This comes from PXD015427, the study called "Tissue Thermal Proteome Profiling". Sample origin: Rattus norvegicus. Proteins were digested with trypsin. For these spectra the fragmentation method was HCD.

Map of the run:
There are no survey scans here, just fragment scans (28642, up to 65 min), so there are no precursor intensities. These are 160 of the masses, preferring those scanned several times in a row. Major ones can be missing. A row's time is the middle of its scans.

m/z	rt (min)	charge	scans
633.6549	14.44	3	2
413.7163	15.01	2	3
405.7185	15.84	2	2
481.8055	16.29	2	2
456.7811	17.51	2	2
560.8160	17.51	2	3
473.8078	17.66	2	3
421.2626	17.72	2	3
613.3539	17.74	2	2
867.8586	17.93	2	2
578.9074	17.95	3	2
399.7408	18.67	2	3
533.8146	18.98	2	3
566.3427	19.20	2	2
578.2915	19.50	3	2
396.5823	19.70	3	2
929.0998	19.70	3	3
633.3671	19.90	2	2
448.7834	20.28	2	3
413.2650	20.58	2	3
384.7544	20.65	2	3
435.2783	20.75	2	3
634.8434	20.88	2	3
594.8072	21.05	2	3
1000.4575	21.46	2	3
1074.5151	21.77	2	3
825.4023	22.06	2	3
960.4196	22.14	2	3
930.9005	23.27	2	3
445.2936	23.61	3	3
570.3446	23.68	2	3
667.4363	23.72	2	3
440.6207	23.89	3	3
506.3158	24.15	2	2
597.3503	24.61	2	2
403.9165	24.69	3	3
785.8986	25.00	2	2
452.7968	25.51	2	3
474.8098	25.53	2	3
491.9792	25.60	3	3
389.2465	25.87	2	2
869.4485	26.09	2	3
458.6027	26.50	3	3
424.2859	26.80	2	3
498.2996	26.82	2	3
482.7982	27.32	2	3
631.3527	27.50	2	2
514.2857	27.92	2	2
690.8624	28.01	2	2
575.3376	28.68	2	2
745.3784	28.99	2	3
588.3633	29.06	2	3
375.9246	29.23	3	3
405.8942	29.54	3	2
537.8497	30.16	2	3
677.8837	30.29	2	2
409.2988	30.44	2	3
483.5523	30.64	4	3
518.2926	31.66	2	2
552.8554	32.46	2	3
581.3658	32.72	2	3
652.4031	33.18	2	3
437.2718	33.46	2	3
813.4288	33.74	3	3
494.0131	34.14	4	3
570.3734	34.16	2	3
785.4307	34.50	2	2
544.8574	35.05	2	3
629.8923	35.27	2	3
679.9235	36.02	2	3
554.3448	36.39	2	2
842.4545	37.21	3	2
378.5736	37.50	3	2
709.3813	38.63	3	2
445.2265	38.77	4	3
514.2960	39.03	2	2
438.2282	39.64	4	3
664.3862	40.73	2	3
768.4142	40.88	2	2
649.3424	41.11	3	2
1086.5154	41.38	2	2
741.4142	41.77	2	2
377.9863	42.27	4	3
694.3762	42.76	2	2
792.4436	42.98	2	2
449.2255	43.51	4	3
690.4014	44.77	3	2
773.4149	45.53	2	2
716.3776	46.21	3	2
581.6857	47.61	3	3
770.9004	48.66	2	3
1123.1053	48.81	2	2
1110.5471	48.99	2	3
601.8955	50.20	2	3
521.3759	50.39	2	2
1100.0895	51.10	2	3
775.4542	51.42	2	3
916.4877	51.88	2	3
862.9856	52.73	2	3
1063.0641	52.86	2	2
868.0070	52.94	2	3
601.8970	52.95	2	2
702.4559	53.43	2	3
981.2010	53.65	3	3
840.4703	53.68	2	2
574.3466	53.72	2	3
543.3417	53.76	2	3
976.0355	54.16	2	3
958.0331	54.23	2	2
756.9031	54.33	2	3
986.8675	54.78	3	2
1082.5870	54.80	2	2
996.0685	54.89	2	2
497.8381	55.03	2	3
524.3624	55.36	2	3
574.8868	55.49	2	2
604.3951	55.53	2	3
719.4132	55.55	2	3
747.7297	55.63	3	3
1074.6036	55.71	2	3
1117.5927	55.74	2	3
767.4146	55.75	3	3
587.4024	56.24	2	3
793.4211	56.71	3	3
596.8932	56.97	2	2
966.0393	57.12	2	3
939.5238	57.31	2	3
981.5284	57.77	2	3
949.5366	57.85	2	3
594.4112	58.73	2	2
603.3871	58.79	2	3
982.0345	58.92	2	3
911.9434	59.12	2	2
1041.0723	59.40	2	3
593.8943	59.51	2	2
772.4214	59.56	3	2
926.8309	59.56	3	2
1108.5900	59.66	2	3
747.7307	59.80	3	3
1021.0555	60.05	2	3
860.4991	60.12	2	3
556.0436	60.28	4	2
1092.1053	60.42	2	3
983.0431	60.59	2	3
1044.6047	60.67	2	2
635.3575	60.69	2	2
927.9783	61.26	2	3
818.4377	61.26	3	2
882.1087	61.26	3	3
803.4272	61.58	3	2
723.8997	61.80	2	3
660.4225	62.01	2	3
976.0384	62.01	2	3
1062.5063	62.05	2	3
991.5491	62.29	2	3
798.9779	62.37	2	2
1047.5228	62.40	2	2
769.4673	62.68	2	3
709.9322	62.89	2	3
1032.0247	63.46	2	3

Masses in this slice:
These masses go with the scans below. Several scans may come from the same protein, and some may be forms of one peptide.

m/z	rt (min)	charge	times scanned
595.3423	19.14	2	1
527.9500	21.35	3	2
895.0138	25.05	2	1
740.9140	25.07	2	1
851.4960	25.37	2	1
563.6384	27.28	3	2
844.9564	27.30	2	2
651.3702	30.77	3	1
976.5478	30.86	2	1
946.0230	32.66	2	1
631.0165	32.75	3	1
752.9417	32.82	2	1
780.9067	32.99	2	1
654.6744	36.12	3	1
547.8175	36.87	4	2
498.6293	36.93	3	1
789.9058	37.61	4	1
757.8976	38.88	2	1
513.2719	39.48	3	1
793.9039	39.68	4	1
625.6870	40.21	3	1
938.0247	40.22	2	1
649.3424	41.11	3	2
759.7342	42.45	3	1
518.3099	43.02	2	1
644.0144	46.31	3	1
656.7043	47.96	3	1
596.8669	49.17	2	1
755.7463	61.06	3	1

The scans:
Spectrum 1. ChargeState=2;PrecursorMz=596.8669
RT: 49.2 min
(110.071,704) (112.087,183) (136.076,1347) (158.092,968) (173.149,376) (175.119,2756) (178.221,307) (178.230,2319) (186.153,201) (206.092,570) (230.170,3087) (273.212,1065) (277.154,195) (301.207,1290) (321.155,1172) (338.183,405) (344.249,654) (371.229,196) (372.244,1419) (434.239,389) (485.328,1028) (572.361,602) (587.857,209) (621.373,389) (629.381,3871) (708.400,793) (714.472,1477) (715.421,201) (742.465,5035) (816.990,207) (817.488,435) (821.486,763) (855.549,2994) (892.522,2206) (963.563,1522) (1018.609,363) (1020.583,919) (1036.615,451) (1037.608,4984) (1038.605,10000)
Match: (tmt)-AALSGLLYR (0.99)
From: Trifunctional enzyme subunit beta, mitochondrial (Hadhb, Q60587)
Peak labels:
112.09	R-NH3 immonium
136.08	Y immonium
158.09	y1-NH3
175.12	y1
230.17	tag ion
273.21	a1
277.15	internal-LY
301.21	b1
321.16	y2-NH3
338.18	y2
344.25	a2
371.23	internal-LSGL
372.24	b2
434.24	y3-NH3
485.33	b3
572.36	b4
587.86	parent-H2O++
621.37	y5
629.38	b5
708.40	y6
714.47	a6
742.47	b6
821.49	y7
855.55	b7
892.52	y8
1018.61	b8

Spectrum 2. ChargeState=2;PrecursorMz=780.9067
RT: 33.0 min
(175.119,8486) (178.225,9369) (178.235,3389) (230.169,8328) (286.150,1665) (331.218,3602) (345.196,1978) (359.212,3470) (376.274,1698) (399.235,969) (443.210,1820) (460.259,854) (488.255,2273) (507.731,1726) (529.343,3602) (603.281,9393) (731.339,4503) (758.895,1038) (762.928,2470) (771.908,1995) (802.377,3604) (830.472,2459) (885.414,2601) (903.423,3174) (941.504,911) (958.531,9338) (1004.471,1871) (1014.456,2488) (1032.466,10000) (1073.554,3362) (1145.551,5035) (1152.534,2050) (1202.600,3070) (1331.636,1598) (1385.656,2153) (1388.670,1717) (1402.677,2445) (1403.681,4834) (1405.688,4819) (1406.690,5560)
Match: (tmt)-EEDQATEILQR (0.99)
From: Solute carrier family 2, facilitated glucose transporter member 3 (Slc2a3, Q07647)
Peak labels:
175.12	y1
230.17	tag ion
286.15	y2-NH3
331.22	a1
359.21	b1
399.24	y3-NH3
460.26	a2
488.26	b2
529.34	y4
603.28	b3
731.34	b4
771.91	parent-H2O++
802.38	b5
830.47	y7
885.41	b6-H2O
903.42	b6
941.50	y8-NH3
958.53	y8
1004.47	a7
1014.46	b7-H2O
1032.47	b7
1073.55	y9
1145.55	b8
1202.60	y10

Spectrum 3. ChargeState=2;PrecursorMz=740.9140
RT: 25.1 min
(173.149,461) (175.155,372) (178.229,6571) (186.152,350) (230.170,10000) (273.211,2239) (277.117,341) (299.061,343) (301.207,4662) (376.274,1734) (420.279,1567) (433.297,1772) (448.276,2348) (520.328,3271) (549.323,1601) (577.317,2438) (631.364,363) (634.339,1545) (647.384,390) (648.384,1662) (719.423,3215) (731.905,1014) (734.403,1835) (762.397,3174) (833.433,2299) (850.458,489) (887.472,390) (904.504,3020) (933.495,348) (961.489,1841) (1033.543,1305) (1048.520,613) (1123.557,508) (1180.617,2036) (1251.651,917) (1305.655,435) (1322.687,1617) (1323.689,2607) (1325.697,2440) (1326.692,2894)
Match: (tmt)-AFEGQAQSGK(tmt) (0.99)
From: a variant or close relative of Solute carrier family 2, facilitated glucose transporter member 3 (Slc2a3, Q07647)
Peak labels:
230.17	tag ion
273.21	a1
277.12	internal-FE
301.21	b1
376.27	y1
420.28	a2
433.30	y2
448.28	b2
520.33	y3
549.32	a3
577.32	b3
631.36	y4-NH3
634.34	b4
648.38	y4
719.42	y5
731.91	parent-H2O++
734.40	a5
762.40	b5
833.43	b6
887.47	y7-NH3
904.50	y7
933.50	a7
961.49	b7
1033.54	y8
1048.52	b8
1180.62	y9

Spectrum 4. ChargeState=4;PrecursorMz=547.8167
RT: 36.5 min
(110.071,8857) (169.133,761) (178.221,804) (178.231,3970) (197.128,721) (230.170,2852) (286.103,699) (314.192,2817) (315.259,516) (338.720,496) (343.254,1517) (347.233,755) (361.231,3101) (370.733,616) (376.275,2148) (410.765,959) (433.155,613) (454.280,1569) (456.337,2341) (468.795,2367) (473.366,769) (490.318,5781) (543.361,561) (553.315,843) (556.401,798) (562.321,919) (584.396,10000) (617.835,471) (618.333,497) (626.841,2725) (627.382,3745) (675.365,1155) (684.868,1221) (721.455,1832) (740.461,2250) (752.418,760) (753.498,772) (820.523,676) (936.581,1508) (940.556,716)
Match: (tmt)-LLQHVSSEEPVLHNK(tmt) (0.99)
From: L-lactate dehydrogenase (Ldhal6b, Q7TNA8)
Peak labels:
110.07	H immonium
169.13	internal-PV-CO
197.13	internal-PV
230.17	tag ion
314.19	y3++
315.26	a1
343.25	b1
361.23	b4++
370.73	y4++
376.28	y1
410.77	b5++
433.16	internal-SSEE
454.28	b6++
456.34	b2
468.80	y6++
490.32	y2
553.32	b8-H2O++
556.40	a3
562.32	b8++
584.40	b3
617.84	b9-H2O++
618.33	b9-H2O++ iso1
626.84	b9++
627.38	y3
675.37	b10++
684.87	y10++
721.46	b4
740.46	y4
820.52	b5
936.58	y6

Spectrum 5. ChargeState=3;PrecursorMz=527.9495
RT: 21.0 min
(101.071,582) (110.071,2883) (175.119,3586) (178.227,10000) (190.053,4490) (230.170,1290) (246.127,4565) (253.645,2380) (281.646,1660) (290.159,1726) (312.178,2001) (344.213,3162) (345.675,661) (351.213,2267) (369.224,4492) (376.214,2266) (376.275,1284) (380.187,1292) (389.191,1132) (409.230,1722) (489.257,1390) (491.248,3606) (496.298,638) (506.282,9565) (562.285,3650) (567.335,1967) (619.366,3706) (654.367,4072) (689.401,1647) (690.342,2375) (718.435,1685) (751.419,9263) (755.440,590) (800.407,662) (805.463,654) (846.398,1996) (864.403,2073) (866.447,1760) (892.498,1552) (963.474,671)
Match: (tmt)-NM(ox)AQSSVLPPRH (0.99)
From: S-methyl-5'-thioadenosine phosphorylase (Mtap, A0A0G2K583)
Peak labels:
101.07	Q immonium
110.07	H immonium
230.17	tag ion
253.65	y4++
312.18	y2
344.21	b1
351.21	internal-PPR
409.23	y3
489.26	y4-NH3
491.25	b2
506.28	y4
562.29	b3
619.37	y5
690.34	b4
718.44	y6
800.41	b6-CH4SO
805.46	y7
846.40	b6-H2O
864.40	b6
892.50	y8
963.47	b7

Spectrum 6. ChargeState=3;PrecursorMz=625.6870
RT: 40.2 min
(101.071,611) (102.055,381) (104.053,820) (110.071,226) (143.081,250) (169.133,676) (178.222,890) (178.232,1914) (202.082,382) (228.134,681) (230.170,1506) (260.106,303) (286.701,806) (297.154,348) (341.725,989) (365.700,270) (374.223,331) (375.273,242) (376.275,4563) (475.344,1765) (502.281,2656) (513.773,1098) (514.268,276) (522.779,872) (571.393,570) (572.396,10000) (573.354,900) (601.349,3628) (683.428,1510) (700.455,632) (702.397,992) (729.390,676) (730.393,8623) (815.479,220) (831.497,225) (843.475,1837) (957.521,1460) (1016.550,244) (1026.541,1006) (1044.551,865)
Match: (tmt)-GSAGVELNSMQPVK(tmt) (0.99)
From: Solute carrier family 2, facilitated glucose transporter member 3 (Slc2a3, Q07647)
Peak labels:
101.07	Q immonium
102.06	E immonium
104.05	M immonium
202.08	internal-NS
228.13	internal-LN
230.17	tag ion
260.11	internal-MQ
286.70	y3++
374.22	b2
376.28	y1
475.34	y2
502.28	b4
572.40	y3
573.35	a5
601.35	b5
683.43	y4-NH3
700.46	y4
702.40	a6
730.39	b6
815.48	a7
831.50	y5
843.48	b7
957.52	b8
1016.55	a9
1026.54	b9-H2O
1044.55	b9

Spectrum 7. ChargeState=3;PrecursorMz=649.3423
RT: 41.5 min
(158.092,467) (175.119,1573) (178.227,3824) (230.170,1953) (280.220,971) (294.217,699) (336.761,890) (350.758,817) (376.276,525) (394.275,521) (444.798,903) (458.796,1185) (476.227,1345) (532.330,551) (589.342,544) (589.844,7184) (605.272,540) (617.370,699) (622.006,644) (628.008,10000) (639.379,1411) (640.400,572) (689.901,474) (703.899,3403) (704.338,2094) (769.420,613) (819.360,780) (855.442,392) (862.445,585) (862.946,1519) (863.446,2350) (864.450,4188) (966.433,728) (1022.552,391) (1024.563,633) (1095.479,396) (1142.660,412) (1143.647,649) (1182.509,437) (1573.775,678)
Match: (tmt)-K(tmt)LSEFDVEMSM(ox)R (0.65) / (tmt)-K(tmt)LSEFDVEM(ox)SMR (0.35)
From: Thimet oligopeptidase (Thop1, P24155)
Peak labels for the first candidate:
158.09	y1-NH3
175.12	y1
230.17	tag ion
294.22	b1++
350.76	b2++
394.28	b3++
458.80	b4++
476.23	y4-CH4SO
532.33	b5++
589.84	b6++
605.27	y5-CH4SO
628.01	parent-CH4SO+++
639.38	b7++
703.90	b8++
704.34	y6-CH4SO
769.42	b9++
819.36	y7-CH4SO
966.43	y8-CH4SO
1095.48	y9-CH4SO
1182.51	y10-CH4SO

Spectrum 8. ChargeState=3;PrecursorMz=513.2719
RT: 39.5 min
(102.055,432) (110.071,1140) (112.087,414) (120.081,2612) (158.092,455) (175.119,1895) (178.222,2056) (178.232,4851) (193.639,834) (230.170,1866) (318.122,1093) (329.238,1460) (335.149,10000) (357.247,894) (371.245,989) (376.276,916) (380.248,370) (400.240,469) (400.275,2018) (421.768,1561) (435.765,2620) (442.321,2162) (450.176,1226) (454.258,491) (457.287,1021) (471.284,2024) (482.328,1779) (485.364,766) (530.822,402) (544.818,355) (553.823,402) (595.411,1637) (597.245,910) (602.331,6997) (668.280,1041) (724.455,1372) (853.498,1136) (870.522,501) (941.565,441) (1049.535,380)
Match: (tmt)-RLLEEAFN(deam)C(cam)R (0.99)
From: Thimet oligopeptidase (Thop1, P24155)
Peak labels:
102.06	E immonium
112.09	R-NH3 immonium
120.08	F immonium
158.09	y1-NH3
175.12	y1
193.64	b1++
230.17	tag ion
318.12	y2-NH3
335.15	y2
371.25	b4++
435.77	b5++
450.18	y3
471.28	b6++
482.33	b2-NH3
544.82	b7++
595.41	b3-NH3
597.25	y4
602.33	b8++
668.28	y5
724.46	b4-NH3
853.50	b5-NH3
870.52	b5
941.57	b6

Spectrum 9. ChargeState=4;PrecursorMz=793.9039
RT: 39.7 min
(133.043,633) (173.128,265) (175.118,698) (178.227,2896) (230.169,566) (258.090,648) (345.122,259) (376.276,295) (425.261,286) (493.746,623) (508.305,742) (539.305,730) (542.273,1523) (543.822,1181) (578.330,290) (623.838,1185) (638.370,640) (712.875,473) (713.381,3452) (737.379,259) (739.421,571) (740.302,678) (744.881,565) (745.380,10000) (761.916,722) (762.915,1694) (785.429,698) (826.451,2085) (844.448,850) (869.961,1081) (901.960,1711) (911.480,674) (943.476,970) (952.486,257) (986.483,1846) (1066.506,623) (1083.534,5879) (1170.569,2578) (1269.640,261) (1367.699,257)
Match: (tmt)-M(diox)K(tmt)PPAAC(cam)AGDVVDTVSPC(cam)STVNHLR (0.85) / something unlisted (0.15)
From: Thimet oligopeptidase (Thop1, P24155)
Peak labels:
133.04	C(cam) immonium
175.12	y1
230.17	tag ion
258.09	internal-PC(cam)
345.12	internal-SPC(cam)
425.26	y3
493.75	y8++
508.31	b5++
539.31	y4
542.27	y9++
543.82	b6++
623.84	b7++
638.37	y5
739.42	y6
745.38	b10++
826.45	y7
844.45	b12++
901.96	b13++
943.48	b14-H2O++
952.49	b14++
986.48	y8
1066.51	y9-NH3
1083.53	y9
1170.57	y10
1269.64	y11

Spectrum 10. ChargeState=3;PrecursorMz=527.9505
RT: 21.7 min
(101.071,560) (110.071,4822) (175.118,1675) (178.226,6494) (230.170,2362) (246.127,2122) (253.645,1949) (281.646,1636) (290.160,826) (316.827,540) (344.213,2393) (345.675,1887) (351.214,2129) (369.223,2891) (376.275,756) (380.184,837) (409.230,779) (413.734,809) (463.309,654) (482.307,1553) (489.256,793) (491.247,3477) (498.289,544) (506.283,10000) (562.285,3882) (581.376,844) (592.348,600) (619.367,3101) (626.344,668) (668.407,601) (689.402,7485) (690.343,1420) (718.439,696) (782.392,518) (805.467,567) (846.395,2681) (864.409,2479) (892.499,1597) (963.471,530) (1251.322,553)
The same precursor as scan 5. The peaks in common include scan 5's b7, y3, y4, y4++, y5, y6, y7 and y8.
Match: (tmt)-NM(ox)AQSSVLPPRH (0.99)
From: S-methyl-5'-thioadenosine phosphorylase (Mtap, A0A0G2K583)
Peak labels:
101.07	Q immonium
110.07	H immonium
230.17	tag ion
253.65	y4++
344.21	b1
351.21	internal-PPR
409.23	y3
489.26	y4-NH3
491.25	b2
498.29	b3-CH4SO
506.28	y4
562.29	b3
619.37	y5
626.34	b4-CH4SO
690.34	b4
718.44	y6
805.47	y7
846.40	b6-H2O
864.41	b6
892.50	y8
963.47	b7

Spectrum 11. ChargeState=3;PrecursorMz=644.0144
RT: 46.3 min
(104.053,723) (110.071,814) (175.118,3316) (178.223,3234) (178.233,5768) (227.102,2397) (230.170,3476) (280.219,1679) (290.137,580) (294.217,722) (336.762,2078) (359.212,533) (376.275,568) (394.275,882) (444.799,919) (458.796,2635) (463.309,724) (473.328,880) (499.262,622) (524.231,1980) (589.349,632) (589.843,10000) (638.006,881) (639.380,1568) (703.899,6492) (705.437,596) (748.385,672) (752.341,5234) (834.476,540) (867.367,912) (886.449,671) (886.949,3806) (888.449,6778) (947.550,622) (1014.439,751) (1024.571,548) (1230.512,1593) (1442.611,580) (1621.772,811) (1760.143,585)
Match: (tmt)-K(tmt)LSEFDVEMSMR (0.90)
From: Thimet oligopeptidase (Thop1, P24155)
Peak labels:
104.05	M immonium
175.12	y1
230.17	tag ion
294.22	b1++
394.28	b3++
458.80	b4++
524.23	y4
589.84	b6++
638.01	parent-H2O+++
639.38	b7++
703.90	b8++
752.34	y6
867.37	y7
1014.44	y8
1230.51	y10

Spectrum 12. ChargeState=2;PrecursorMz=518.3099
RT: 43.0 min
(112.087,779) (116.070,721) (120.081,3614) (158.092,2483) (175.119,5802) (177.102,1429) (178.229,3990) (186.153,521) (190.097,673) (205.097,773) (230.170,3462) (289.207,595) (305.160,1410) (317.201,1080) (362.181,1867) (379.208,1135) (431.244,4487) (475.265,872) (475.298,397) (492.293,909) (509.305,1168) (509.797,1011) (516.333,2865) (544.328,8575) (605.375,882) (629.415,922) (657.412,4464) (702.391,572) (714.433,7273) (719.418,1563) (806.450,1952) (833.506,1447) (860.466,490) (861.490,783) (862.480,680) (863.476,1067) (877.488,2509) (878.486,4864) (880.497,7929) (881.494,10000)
Match: (tmt)-SNLLGFR (0.98)
From: Thimet oligopeptidase (Thop1, P24155)
Peak labels:
112.09	R-NH3 immonium
120.08	F immonium
158.09	y1-NH3
175.12	y1
177.10	internal-GF-CO
205.10	internal-GF
230.17	tag ion
289.21	a1
305.16	y2-NH3
317.20	b1
362.18	y3-NH3
379.21	y3
431.24	b2
475.27	y4-NH3
492.29	y4
509.31	parent-H2O++
509.80	parent-NH3++
516.33	a3
544.33	b3
605.38	y5
629.42	a4
657.41	b4
702.39	y6-NH3
714.43	b5
719.42	y6

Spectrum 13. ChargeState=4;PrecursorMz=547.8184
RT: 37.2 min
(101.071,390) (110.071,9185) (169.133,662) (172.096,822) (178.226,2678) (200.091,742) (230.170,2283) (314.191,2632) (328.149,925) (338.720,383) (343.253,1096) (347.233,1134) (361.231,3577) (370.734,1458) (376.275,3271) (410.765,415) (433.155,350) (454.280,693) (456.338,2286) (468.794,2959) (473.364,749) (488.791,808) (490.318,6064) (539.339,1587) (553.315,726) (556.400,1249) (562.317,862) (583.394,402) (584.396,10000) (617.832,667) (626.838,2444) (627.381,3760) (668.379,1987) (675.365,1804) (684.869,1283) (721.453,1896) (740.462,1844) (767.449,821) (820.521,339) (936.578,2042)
Same precursor as scan 4. Shared peaks include scan 4's y2, y3, y3++, y4, y4++, y6, y6++ and y10++.
Match: (tmt)-LLQHVSSEEPVLHNK(tmt) (0.99)
From: L-lactate dehydrogenase (Ldhal6b, Q7TNA8)
Peak labels:
101.07	Q immonium
110.07	H immonium
230.17	tag ion
314.19	y3++
343.25	b1
361.23	b4++
370.73	y4++
376.28	y1
410.77	b5++
433.16	internal-SSEE
454.28	b6++
456.34	b2
468.79	y6++
488.79	b7-H2O++
490.32	y2
553.32	b8-H2O++
556.40	a3
562.32	b8++
584.40	b3
617.83	b9-H2O++
626.84	b9++
627.38	y3
675.37	b10++
684.87	y10++
721.45	b4
740.46	y4
820.52	b5
936.58	y6

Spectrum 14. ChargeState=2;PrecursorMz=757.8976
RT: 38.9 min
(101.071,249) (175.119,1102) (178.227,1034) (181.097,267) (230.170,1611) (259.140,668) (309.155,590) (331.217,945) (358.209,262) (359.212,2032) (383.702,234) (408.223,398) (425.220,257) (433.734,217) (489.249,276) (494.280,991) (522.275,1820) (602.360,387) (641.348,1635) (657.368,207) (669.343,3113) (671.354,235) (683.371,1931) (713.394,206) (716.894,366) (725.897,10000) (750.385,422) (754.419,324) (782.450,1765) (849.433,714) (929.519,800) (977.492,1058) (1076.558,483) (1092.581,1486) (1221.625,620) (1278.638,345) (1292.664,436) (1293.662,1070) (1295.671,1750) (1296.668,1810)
Match: (tmt)-EYFPM(ox)QVVTR (0.99)
From: Thimet oligopeptidase (Thop1, P24155)
Peak labels:
101.07	Q immonium
175.12	y1
230.17	tag ion
259.14	y2-NH3
331.22	a1
358.21	y3-NH3
359.21	b1
494.28	a2
522.28	b2
602.36	y5
641.35	a3
669.34	b3
725.90	parent-CH4SO++
782.45	y7-CH4SO
849.43	b5-CH4SO
929.52	y8-CH4SO
977.49	b6-CH4SO
1076.56	b7-CH4SO
1092.58	y9-CH4SO
1221.63	b8-H2O

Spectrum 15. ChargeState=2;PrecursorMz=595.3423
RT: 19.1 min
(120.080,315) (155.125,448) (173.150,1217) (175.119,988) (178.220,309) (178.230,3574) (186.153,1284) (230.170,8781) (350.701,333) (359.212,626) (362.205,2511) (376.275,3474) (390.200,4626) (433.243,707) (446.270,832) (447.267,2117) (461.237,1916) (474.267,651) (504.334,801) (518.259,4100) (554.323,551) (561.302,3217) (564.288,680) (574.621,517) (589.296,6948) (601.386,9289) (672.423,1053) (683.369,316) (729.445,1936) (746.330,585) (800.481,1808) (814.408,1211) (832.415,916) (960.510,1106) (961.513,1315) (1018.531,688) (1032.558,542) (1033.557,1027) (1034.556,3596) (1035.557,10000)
Match: (tmt)-C(cam)AGAPQK(tmt) (0.99)
From: Sulfide:quinone oxidoreductase, mitochondrial (Sqor, A0A9K3Y7D1)
Peak labels:
230.17	tag ion
362.21	a1
376.28	y1
390.20	b1
433.24	a2
461.24	b2
504.33	y2
518.26	b3
561.30	a4
589.30	b4
601.39	y3
672.42	y4
729.45	y5
800.48	y6
814.41	b6

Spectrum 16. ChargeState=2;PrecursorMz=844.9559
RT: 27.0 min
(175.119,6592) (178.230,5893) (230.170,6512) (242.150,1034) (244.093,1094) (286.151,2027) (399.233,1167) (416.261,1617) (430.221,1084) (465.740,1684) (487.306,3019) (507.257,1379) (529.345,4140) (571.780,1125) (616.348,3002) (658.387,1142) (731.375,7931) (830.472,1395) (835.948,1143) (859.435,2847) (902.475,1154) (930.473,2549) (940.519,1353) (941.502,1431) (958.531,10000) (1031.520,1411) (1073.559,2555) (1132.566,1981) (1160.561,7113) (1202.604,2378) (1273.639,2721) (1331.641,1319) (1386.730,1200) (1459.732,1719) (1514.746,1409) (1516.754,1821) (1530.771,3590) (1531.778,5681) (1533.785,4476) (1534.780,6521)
Compared with scan 2, this peptide measures about 128.10 Da heavier. Shared peaks include that scan's y1, y4, y7, y8, y9 and y10. Shifted by that mass: that scan's b1 to 487.31 (b2 here), b2 to 616.35 (b3 here), b3 to 731.38 (b4 here), b4 to 859.44 (b5 here), b5 to 930.47 (b6 here).
Match: K(tmt)EEDQATEILQR (0.90) / (tmt)-KEEDQATEILQR (0.05)
From: Solute carrier family 2, facilitated glucose transporter member 3 (Slc2a3, Q07647)
Peak labels for the first candidate:
175.12	y1
230.17	tag ion
242.15	internal-LQ
244.09	internal-DQ
286.15	y2-NH3
399.23	y3-NH3
416.26	y3
465.74	b6++
487.31	b2
507.26	b7-H2O++
529.35	y4
571.78	b8-H2O++
616.35	b3
658.39	y5
731.38	b4
830.47	y7
835.95	parent-H2O++
859.44	b5
902.48	a6
930.47	b6
940.52	y8-H2O
941.50	y8-NH3
958.53	y8
1031.52	b7
1073.56	y9
1132.57	a8
1160.56	b8
1202.60	y10
1273.64	b9
1331.64	y11
1386.73	b10

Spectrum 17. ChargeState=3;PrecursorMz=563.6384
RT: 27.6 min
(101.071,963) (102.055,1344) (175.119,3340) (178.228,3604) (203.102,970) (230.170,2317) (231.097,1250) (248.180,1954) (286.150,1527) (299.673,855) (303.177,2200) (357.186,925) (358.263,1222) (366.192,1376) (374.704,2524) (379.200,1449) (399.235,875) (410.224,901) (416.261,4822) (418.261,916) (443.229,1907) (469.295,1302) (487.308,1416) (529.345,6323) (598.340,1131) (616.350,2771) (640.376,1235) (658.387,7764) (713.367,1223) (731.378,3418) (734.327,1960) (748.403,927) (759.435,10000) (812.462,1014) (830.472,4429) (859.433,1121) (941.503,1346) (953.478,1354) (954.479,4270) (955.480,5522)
The same neutral mass as scan 16, at another charge. A modification may sit on another residue here, which would move the fragments between the two sites. The peaks in common include that scan's b3, b4, b5, y1, y3, y4, y5 and y7.
Match: (tmt)-KEEDQATEILQR (0.70) / K(tmt)EEDQATEILQR (0.30)
From: Solute carrier family 2, facilitated glucose transporter member 3 (Slc2a3, Q07647)
Peak labels for the first candidate:
101.07	Q immonium
102.06	E immonium
175.12	y1
203.10	internal-TE-CO
230.17	tag ion
231.10	internal-TE
286.15	y2-NH3
299.67	b3-H2O++
303.18	y2
357.19	b4-H2O++
358.26	b1
366.19	b4++
399.24	y3-NH3
416.26	y3
469.30	b2-H2O
487.31	b2
529.35	y4
598.34	b3-H2O
616.35	b3
640.38	y5-H2O
658.39	y5
713.37	b4-H2O
731.38	b4
759.44	y6
812.46	y7-H2O
830.47	y7
859.43	b5
941.50	y8-NH3

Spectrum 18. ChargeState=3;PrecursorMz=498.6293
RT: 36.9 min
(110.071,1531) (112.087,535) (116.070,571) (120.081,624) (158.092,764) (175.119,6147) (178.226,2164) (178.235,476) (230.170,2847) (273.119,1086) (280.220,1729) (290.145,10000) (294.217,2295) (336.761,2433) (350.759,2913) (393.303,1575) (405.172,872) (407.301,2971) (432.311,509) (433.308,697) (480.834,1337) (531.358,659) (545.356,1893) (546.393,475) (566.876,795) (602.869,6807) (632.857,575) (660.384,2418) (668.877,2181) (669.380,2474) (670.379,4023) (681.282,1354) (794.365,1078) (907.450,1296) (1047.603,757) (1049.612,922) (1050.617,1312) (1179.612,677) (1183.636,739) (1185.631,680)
Match: (tmt)-K(tmt)IIFEDDR (0.99)
From: Adenosine 5'-monophosphoramidase HINT1 (Hint1, P62959)
Peak labels:
112.09	R-NH3 immonium
120.08	F immonium
158.09	y1-NH3
175.12	y1
230.17	tag ion
273.12	y2-NH3
290.15	y2
294.22	b1++
350.76	b2++
405.17	y3
407.30	b3++
480.83	b4++
545.36	b5++
602.87	b6++
660.38	b7++
681.28	y5
794.37	y6
907.45	y7

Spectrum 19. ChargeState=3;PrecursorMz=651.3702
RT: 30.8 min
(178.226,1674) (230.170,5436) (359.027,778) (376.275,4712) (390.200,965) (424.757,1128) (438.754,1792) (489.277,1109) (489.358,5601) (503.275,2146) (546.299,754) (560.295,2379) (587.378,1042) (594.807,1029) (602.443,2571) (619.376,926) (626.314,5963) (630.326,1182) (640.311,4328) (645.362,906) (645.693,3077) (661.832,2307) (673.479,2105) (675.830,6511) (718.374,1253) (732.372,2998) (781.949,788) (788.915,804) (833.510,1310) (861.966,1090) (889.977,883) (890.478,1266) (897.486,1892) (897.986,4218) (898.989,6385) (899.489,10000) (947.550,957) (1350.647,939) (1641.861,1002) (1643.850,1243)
Match: (tmt)-C(cam)K(tmt)EENC(cam)AILK(tmt) (0.99)
From: Thimet oligopeptidase (Thop1, P24155)
Peak labels:
230.17	tag ion
376.28	y1
390.20	b1
438.75	b3++
489.36	y2
503.28	b4++
560.30	b5++
594.81	y8-NH3++
602.44	y3
640.31	b6++
645.36	parent-H2O+++
645.69	parent-NH3+++
673.48	y4
675.83	b7++
732.37	b8++
781.95	y9++
788.92	b9++
833.51	y5
947.55	y6
1350.65	b7

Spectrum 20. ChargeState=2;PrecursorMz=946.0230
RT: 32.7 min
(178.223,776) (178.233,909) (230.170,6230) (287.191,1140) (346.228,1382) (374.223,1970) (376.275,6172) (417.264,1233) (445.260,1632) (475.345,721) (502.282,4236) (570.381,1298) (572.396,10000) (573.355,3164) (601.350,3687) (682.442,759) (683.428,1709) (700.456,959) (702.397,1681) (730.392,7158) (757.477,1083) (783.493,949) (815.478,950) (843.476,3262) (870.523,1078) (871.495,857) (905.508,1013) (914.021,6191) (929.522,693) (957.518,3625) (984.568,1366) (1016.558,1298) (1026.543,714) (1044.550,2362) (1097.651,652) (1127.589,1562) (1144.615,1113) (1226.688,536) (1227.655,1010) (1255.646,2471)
Relative to scan 6, this peptide measures about 15.99 Da heavier. The peaks in common include scan 6's b6, b7, b8, b9, y1, y2, y3 and y4.
Match: (tmt)-GSAGVELNSM(ox)QPVK(tmt) (0.99)
From: Solute carrier family 2, facilitated glucose transporter member 3 (Slc2a3, Q07647)
Peak labels:
230.17	tag ion
287.19	b1
346.23	a2
374.22	b2
376.28	y1
417.26	a3
445.26	b3
475.35	y2
502.28	b4
572.40	y3
573.36	a5
601.35	b5
682.44	y4-H2O
683.43	y4-NH3
700.46	y4
702.40	a6
730.39	b6
783.49	y5-CH4SO
815.48	a7
843.48	b7
870.52	y6-CH4SO
914.02	parent-CH4SO++
929.52	a8
957.52	b8
984.57	y7-CH4SO
1016.56	a9
1026.54	b9-H2O
1044.55	b9
1097.65	y8-CH4SO
1127.59	b10-CH4SO
1144.62	y8-NH3
1226.69	y9-CH4SO
1255.65	b11-CH4SO

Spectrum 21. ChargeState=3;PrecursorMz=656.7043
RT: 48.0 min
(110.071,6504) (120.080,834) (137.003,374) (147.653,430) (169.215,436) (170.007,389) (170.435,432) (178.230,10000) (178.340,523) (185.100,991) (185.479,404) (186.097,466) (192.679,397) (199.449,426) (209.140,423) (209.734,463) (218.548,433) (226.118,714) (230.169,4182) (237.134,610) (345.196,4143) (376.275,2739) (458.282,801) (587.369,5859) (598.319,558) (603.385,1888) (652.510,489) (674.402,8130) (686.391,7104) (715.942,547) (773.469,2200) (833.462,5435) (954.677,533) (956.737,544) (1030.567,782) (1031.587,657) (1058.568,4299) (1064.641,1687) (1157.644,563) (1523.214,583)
Match: (tmt)-N(deam)ILDFPQHVSPNK(tmt) (0.99)
From: Thimet oligopeptidase (Thop1, P24155)
Peak labels:
110.07	H immonium
120.08	F immonium
209.14	internal-HV-CO
226.12	internal-PQ
230.17	tag ion
237.13	internal-HV
345.20	b1
376.28	y1
458.28	b2
587.37	y3
598.32	b8++
674.40	y4
686.39	b4
773.47	y5
833.46	b5
1058.57	b7

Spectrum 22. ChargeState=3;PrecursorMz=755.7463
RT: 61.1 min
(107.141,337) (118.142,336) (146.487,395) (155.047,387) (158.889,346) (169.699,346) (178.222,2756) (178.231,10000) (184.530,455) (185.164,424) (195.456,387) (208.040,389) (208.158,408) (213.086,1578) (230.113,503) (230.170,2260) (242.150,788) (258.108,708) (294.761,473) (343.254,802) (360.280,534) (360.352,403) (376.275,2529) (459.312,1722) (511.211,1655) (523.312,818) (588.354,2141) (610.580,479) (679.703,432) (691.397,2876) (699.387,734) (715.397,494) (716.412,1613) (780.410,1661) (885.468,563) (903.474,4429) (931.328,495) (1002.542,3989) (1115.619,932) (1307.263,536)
Match: (tmt)-LW(kyn)GTPDVIQEIQEM(ox)K(tmt) (0.85) / something unlisted (0.15)
From: Solute carrier family 2, facilitated glucose transporter member 3 (Slc2a3, Q07647)
Peak labels:
230.17	tag ion
343.25	b1
376.28	y1
459.31	y2-CH4SO
523.31	y2
588.35	y3-CH4SO
691.40	b4
716.41	y4-CH4SO
780.41	y4
885.47	b6-H2O
903.47	b6
1002.54	b7
1115.62	b8

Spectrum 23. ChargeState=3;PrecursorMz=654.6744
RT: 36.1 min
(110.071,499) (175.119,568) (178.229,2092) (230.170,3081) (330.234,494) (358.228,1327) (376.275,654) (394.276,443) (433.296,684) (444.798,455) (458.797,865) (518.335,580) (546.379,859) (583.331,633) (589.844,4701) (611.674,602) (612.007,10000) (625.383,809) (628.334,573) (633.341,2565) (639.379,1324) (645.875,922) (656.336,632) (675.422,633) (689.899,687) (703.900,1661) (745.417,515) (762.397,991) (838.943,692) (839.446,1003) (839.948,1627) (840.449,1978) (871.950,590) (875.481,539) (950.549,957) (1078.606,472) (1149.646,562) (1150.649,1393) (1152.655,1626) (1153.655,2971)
Compared with scan 11, this peptide measures about 31.98 Da heavier. Recurring here: scan 11's b3++, b4++, b6++, b7++, b8++ and y1.
Match: (tmt)-K(tmt)LSEFDVEM(ox)SM(ox)R (0.99)
From: Thimet oligopeptidase (Thop1, P24155)
Peak labels:
175.12	y1
230.17	tag ion
394.28	b3++
458.80	b4++
589.84	b6++
633.34	parent-CH4SO+++
639.38	b7++
703.90	b8++
Likely interfering peptide: (tmt)-QFQELGK(tmt), charge 2, m/z 654.39; its peaks: y1 376.28, y2 433.30, y3 546.38, y4 675.42, b4 762.40, b5 875.48, y6 950.55

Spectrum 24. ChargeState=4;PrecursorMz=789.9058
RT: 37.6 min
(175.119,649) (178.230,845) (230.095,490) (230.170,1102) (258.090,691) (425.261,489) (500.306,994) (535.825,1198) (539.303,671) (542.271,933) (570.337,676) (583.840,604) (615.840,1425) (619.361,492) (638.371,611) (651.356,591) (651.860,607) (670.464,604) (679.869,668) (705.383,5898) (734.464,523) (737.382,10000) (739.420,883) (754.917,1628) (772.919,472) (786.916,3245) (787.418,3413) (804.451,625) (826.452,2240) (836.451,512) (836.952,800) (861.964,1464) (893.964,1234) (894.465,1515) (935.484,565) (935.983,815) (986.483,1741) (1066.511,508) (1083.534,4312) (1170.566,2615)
Compared with scan 9, the neutral mass is about 15.99 Da lighter. Recurring here: that scan's y4, y5, y6, y7, y8, y9, y9++ and y10. Moved by the same mass, divided by the ion's charge: that scan's b5++ to 500.31, b6++ to 535.83, b7++ to 615.84, b10++ to 737.38, b12++ to 836.45.
Match: (tmt)-M(ox)K(tmt)PPAAC(cam)AGDVVDTVSPC(cam)STVNHLR (0.99)
From: Thimet oligopeptidase (Thop1, P24155)
Peak labels:
175.12	y1
230.10	internal-PC(cam)-CO
230.17	tag ion
258.09	internal-PC(cam)
425.26	y3
500.31	b5++
535.83	b6++
539.30	y4
542.27	y9++
615.84	b7++
638.37	y5
651.36	b8++
651.86	b8++ iso1
670.46	b2-CH4SO
679.87	b9++
734.46	b2
737.38	b10++
739.42	y6
786.92	b11++
787.42	b11++ iso1
826.45	y7
836.45	b12++
836.95	b12++ iso1
893.96	b13++
894.47	b13++ iso1
935.48	b14-H2O++
935.98	b14-NH3++
986.48	y8
1066.51	y9-NH3
1083.53	y9
1170.57	y10

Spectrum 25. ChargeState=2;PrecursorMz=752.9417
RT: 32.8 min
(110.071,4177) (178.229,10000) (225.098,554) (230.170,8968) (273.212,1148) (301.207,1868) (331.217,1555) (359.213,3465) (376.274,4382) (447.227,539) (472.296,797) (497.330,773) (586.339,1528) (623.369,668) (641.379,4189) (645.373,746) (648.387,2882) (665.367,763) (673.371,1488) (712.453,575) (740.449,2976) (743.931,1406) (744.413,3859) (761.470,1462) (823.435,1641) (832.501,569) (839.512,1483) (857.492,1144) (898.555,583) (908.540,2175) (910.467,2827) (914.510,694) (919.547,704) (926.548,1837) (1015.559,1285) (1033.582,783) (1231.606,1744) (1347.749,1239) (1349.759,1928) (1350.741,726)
Match: (tmt)-ELNSAIGTNK(tmt) (0.99)
From: L-lactate dehydrogenase (Ldhal6b, Q7TNA8)
Peak labels:
230.17	tag ion
331.22	a1
359.21	b1
376.27	y1
472.30	b2
586.34	b3
645.37	a4
648.39	y4
673.37	b4
743.93	parent-H2O++
744.41	b5
761.47	y5
832.50	y6
857.49	b6
914.51	b7
919.55	y7
1015.56	b8
1033.58	y8
Likely interfering peptide: (tmt)-APVGSVVSVPSHSSASSDK(tmt), charge 3, m/z 752.75; its peaks: b3 497.33, b5 641.38, y4 665.37, b6 740.45, y6 823.44, b7 839.51, y7 910.47, b8 926.55, y10 1231.61

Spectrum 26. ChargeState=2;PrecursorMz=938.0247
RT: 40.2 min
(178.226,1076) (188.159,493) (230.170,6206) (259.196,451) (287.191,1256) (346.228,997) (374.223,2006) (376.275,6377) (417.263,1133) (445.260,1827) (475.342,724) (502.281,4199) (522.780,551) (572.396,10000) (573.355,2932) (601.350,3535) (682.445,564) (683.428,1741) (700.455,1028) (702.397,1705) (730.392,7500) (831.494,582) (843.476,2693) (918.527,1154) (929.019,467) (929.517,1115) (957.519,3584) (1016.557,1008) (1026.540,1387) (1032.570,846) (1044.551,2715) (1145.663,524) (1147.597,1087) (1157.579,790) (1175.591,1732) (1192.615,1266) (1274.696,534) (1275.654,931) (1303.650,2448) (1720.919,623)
Same neutral mass as scan 6, in a different charge state and at about the same time. Shared peaks include scan 6's b7, b8, b9, y1, y2, y3, y4 and y5.
Match: (tmt)-GSAGVELNSMQPVK(tmt) (0.99)
From: Solute carrier family 2, facilitated glucose transporter member 3 (Slc2a3, Q07647)
Peak labels:
230.17	tag ion
259.20	a1
287.19	b1
346.23	a2
374.22	b2
376.28	y1
417.26	a3
445.26	b3
475.34	y2
502.28	b4
572.40	y3
573.36	a5
601.35	b5
682.45	y4-H2O
683.43	y4-NH3
700.46	y4
702.40	a6
730.39	b6
831.49	y5
843.48	b7
918.53	y6
929.02	parent-H2O++
929.52	parent-NH3++
957.52	b8
1016.56	a9
1026.54	b9-H2O
1032.57	y7
1044.55	b9
1145.66	y8
1147.60	a10
1157.58	b10-H2O
1175.59	b10
1274.70	y9
1275.65	a11
1303.65	b11

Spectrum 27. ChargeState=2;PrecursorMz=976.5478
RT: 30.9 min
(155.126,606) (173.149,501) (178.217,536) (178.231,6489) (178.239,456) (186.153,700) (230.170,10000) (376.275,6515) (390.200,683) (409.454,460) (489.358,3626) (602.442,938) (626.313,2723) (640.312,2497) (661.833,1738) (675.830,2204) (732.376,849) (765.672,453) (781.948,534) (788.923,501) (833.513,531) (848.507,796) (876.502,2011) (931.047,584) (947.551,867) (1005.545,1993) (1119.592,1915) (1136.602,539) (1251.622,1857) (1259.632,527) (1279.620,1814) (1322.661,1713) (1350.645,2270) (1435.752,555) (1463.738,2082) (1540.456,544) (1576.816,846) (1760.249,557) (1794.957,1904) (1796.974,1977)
Same neutral mass as scan 19, in a different charge state and at about the same time. Recurring here: scan 19's b8++, b9++, y1, y2, y3, y5, y6 and y9++.
Match: (tmt)-C(cam)K(tmt)EENC(cam)AILK(tmt) (0.99)
From: Thimet oligopeptidase (Thop1, P24155)
Peak labels:
230.17	tag ion
376.28	y1
390.20	b1
489.36	y2
602.44	y3
640.31	b6++
675.83	b7++
732.38	b8++
781.95	y9++
788.92	b9++
833.51	y5
848.51	a3
876.50	b3
947.55	y6
1005.55	b4
1119.59	b5
1251.62	a6
1279.62	b6
1322.66	a7
1350.65	b7
1435.75	a8
1463.74	b8
1576.82	b9

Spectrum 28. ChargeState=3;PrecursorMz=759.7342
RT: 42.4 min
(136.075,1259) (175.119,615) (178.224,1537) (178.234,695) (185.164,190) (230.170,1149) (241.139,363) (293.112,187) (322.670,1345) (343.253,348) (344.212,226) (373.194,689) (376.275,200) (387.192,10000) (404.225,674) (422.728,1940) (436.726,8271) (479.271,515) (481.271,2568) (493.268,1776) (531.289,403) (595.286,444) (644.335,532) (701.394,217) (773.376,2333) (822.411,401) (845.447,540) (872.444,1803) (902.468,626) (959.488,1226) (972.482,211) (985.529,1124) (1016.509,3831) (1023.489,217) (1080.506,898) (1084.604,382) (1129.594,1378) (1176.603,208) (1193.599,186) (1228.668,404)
Match: (tmt)-NHYEVLVLGGGSGGITM(ox)ATR (0.99)
From: Sulfide:quinone oxidoreductase, mitochondrial (Sqor, A0A9K3Y7D1)
Peak labels:
136.08	Y immonium
175.12	y1
230.17	tag ion
241.14	b2++
293.11	internal-YE
322.67	b3++
344.21	b1
387.19	b4++
436.73	b5++
481.27	b2
493.27	b6++
531.29	y5-CH4SO
595.29	y5
644.34	b3
701.39	y7-CH4SO
773.38	b4
822.41	y8
845.45	y9-CH4SO
872.44	b5
902.47	y10-CH4SO
959.49	y11-CH4SO
985.53	b6
1016.51	y12-CH4SO
1023.49	y11
1080.51	y12
1084.60	b7
1129.59	y13-CH4SO
1193.60	y13
1228.67	y14-CH4SO

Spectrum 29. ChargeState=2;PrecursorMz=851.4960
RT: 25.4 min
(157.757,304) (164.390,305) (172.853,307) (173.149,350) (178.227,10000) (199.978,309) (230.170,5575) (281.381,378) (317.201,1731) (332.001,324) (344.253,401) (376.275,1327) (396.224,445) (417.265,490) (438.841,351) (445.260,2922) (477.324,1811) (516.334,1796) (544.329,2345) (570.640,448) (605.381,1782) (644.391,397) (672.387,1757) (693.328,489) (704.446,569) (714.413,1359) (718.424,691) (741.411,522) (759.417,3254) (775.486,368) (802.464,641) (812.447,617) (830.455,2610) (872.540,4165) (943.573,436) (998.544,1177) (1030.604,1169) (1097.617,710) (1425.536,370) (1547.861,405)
Match: (tmt)-SQVQSAPAVQTK(tmt) (0.99)
From: Trifunctional enzyme subunit beta, mitochondrial (Hadhb, Q60587)
Peak labels:
230.17	tag ion
317.20	b1
376.28	y1
396.22	internal-PAVQ
417.27	a2
445.26	b2
477.32	y2
516.33	a3
544.33	b3
605.38	y3
644.39	a4
672.39	b4
704.45	y4
741.41	b5-H2O
759.42	b5
775.49	y5
802.46	a6
812.45	b6-H2O
830.46	b6
872.54	y6
943.57	y7
998.54	b8
1030.60	y8
1097.62	b9

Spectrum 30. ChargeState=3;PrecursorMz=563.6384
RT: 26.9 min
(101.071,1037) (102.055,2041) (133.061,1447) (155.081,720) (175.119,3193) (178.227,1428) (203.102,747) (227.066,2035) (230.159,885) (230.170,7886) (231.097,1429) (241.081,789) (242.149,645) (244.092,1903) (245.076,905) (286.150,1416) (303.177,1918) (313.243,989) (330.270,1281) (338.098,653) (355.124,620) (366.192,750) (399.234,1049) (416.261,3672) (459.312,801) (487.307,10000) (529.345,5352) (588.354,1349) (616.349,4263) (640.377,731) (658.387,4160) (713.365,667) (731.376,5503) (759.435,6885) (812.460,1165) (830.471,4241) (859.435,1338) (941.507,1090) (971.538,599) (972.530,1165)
Same neutral mass as scan 16, at another charge and at about the same time. Recurring here: that scan's b3, b4, b5, y1, y3, y4, y5 and y7.
Match: K(tmt)EEDQATEILQR (0.98)
From: Solute carrier family 2, facilitated glucose transporter member 3 (Slc2a3, Q07647)
Peak labels:
101.07	Q immonium
102.06	E immonium
175.12	y1
203.10	internal-TE-CO
227.07	internal-ED-H2O
230.17	tag ion
231.10	internal-TE
242.15	internal-LQ
244.09	internal-DQ
245.08	internal-ED
286.15	y2-NH3
303.18	y2
330.27	a1
366.19	b4++
399.23	y3-NH3
416.26	y3
459.31	a2
487.31	b2
529.35	y4
588.35	a3
616.35	b3
640.38	y5-H2O
658.39	y5
713.37	b4-H2O
731.38	b4
759.44	y6
812.46	y7-H2O
830.47	y7
859.44	b5
941.51	y8-NH3

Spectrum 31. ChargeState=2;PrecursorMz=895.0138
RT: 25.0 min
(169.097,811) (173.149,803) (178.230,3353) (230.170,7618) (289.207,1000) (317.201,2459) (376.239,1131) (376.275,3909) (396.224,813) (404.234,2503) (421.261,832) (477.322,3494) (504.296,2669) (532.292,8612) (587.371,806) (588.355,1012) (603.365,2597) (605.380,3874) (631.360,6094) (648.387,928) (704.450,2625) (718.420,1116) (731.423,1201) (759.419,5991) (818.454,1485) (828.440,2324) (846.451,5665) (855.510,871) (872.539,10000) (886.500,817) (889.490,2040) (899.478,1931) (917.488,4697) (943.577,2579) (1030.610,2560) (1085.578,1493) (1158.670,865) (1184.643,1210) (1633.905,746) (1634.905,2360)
Compared with scan 29, the neutral mass is about 87.04 Da heavier. Recurring here: scan 29's b1, y1, y2, y3, y4, y6, y7 and y8. Shifted by that mass: scan 29's b2 to 532.29 (b3 here), b3 to 631.36 (b4 here), b4 to 759.42 (b5 here), b5 to 846.45 (b6 here), b6 to 917.49 (b7 here).
Match: (tmt)-SSQVQSAPAVQTK(tmt) (0.99)
From: Trifunctional enzyme subunit beta, mitochondrial (Hadhb, Q60587)
Peak labels:
169.10	internal-AP
230.17	tag ion
289.21	a1
317.20	b1
376.24	a2
376.28	y1
396.22	internal-PAVQ
404.23	b2
477.32	y2
504.30	a3
532.29	b3
587.37	y3-H2O
588.36	y3-NH3
603.37	a4
605.38	y3
631.36	b4
704.45	y4
731.42	a5
759.42	b5
818.45	a6
828.44	b6-H2O
846.45	b6
855.51	y6-NH3
872.54	y6
886.50	parent-NH3++
889.49	a7
899.48	b7-H2O
917.49	b7
943.58	y7
1030.61	y8
1085.58	b9
1158.67	y9
1184.64	b10

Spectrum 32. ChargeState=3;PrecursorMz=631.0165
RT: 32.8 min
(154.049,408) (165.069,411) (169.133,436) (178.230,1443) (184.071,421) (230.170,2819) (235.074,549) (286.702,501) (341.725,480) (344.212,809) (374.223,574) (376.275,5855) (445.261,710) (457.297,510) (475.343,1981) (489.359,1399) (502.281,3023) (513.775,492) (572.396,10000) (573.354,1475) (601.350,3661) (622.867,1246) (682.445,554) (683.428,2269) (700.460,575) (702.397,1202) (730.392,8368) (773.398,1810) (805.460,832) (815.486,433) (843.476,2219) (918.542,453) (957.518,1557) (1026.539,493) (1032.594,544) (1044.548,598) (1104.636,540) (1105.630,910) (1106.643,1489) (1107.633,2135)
The same neutral mass as scan 20, at another charge and at about the same time. Shared peaks include that scan's b6, b7, b8, b9, y1, y2, y3 and y4.
Match: (tmt)-GSAGVELNSM(ox)QPVK(tmt) (0.99)
From: Solute carrier family 2, facilitated glucose transporter member 3 (Slc2a3, Q07647)
Peak labels:
230.17	tag ion
235.07	internal-SM(ox)
286.70	y3++
374.22	b2
376.28	y1
445.26	b3
475.34	y2
502.28	b4
572.40	y3
573.35	a5
601.35	b5
682.45	y4-H2O
683.43	y4-NH3
700.46	y4
702.40	a6
730.39	b6
815.49	a7
843.48	b7
957.52	b8
1026.54	b9-H2O
1044.55	b9

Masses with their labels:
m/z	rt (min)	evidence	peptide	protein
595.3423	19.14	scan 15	(tmt)-C(cam)AGAPQK(tmt)	Sqor
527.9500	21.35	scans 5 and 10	(tmt)-NM(ox)AQSSVLPPRH	Mtap
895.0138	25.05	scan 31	(tmt)-SSQVQSAPAVQTK(tmt)	Hadhb
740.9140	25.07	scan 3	(tmt)-AFEGQAQSGK(tmt)	a variant or close relative of Slc2a3
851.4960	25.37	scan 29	(tmt)-SQVQSAPAVQTK(tmt)	Hadhb
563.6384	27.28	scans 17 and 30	K(tmt)EEDQATEILQR	Slc2a3
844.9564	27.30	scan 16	K(tmt)EEDQATEILQR (site uncertain)	Slc2a3
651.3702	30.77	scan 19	(tmt)-C(cam)K(tmt)EENC(cam)AILK(tmt)	Thop1
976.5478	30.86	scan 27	(tmt)-C(cam)K(tmt)EENC(cam)AILK(tmt)	Thop1
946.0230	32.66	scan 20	(tmt)-GSAGVELNSM(ox)QPVK(tmt)	Slc2a3
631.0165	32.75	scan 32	(tmt)-GSAGVELNSM(ox)QPVK(tmt)	Slc2a3
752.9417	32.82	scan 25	(tmt)-ELNSAIGTNK(tmt)	Ldhal6b
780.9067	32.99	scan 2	(tmt)-EEDQATEILQR	Slc2a3
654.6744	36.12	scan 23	(tmt)-K(tmt)LSEFDVEM(ox)SM(ox)R	Thop1
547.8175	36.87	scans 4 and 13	(tmt)-LLQHVSSEEPVLHNK(tmt)	Ldhal6b
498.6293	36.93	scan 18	(tmt)-K(tmt)IIFEDDR	Hint1
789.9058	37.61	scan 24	(tmt)-M(ox)K(tmt)PPAAC(cam)AGDVVDTVSPC(cam)STVNHLR	Thop1
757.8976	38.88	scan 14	(tmt)-EYFPM(ox)QVVTR	Thop1
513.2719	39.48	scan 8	(tmt)-RLLEEAFN(deam)C(cam)R	Thop1
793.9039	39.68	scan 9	(tmt)-M(diox)K(tmt)PPAAC(cam)AGDVVDTVSPC(cam)STVNHLR	Thop1
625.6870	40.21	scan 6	(tmt)-GSAGVELNSMQPVK(tmt)	Slc2a3
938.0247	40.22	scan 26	(tmt)-GSAGVELNSMQPVK(tmt)	Slc2a3
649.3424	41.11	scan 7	(tmt)-K(tmt)LSEFDVEMSM(ox)R (site uncertain)	Thop1
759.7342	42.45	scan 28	(tmt)-NHYEVLVLGGGSGGITM(ox)ATR	Sqor
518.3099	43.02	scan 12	(tmt)-SNLLGFR	Thop1
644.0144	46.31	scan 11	(tmt)-K(tmt)LSEFDVEMSMR	Thop1
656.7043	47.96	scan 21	(tmt)-N(deam)ILDFPQHVSPNK(tmt)	Thop1
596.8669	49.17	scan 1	(tmt)-AALSGLLYR	Hadhb
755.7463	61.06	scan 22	(tmt)-LW(kyn)GTPDVIQEIQEM(ox)K(tmt)	Slc2a3

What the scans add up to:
- Scans 1, 29 and 31: 3 peptides of Trifunctional enzyme subunit beta, mitochondrial (Hadhb, Q60587). These scans cover residues 30-42 and 83-91 of its 475 residues.
- Scans 2, 3, 6, 16, 17, 20, 22, 26, 30 and 32: 5 peptides of Solute carrier family 2, facilitated glucose transporter member 3 (Slc2a3, Q07647) or of its close relatives.
- Scans 4, 13 and 25: 2 peptides of L-lactate dehydrogenase (Ldhal6b, Q7TNA8). These scans cover residues 58-72 and 263-272 of its 382 residues.
- Scans 7, 8, 9, 11, 12, 14, 19, 21, 23, 24 and 27: 7 peptides of Thimet oligopeptidase (Thop1, P24155). These scans cover residues 1-25, 80-92, 104-115, 238-257, 267-273 and 358-367 of its 687 residues.
- Scans 15 and 28: 2 peptides of Sulfide:quinone oxidoreductase, mitochondrial (Sqor, A0A9K3Y7D1). These scans cover residues 42-61 and 201-207 of its 450 residues.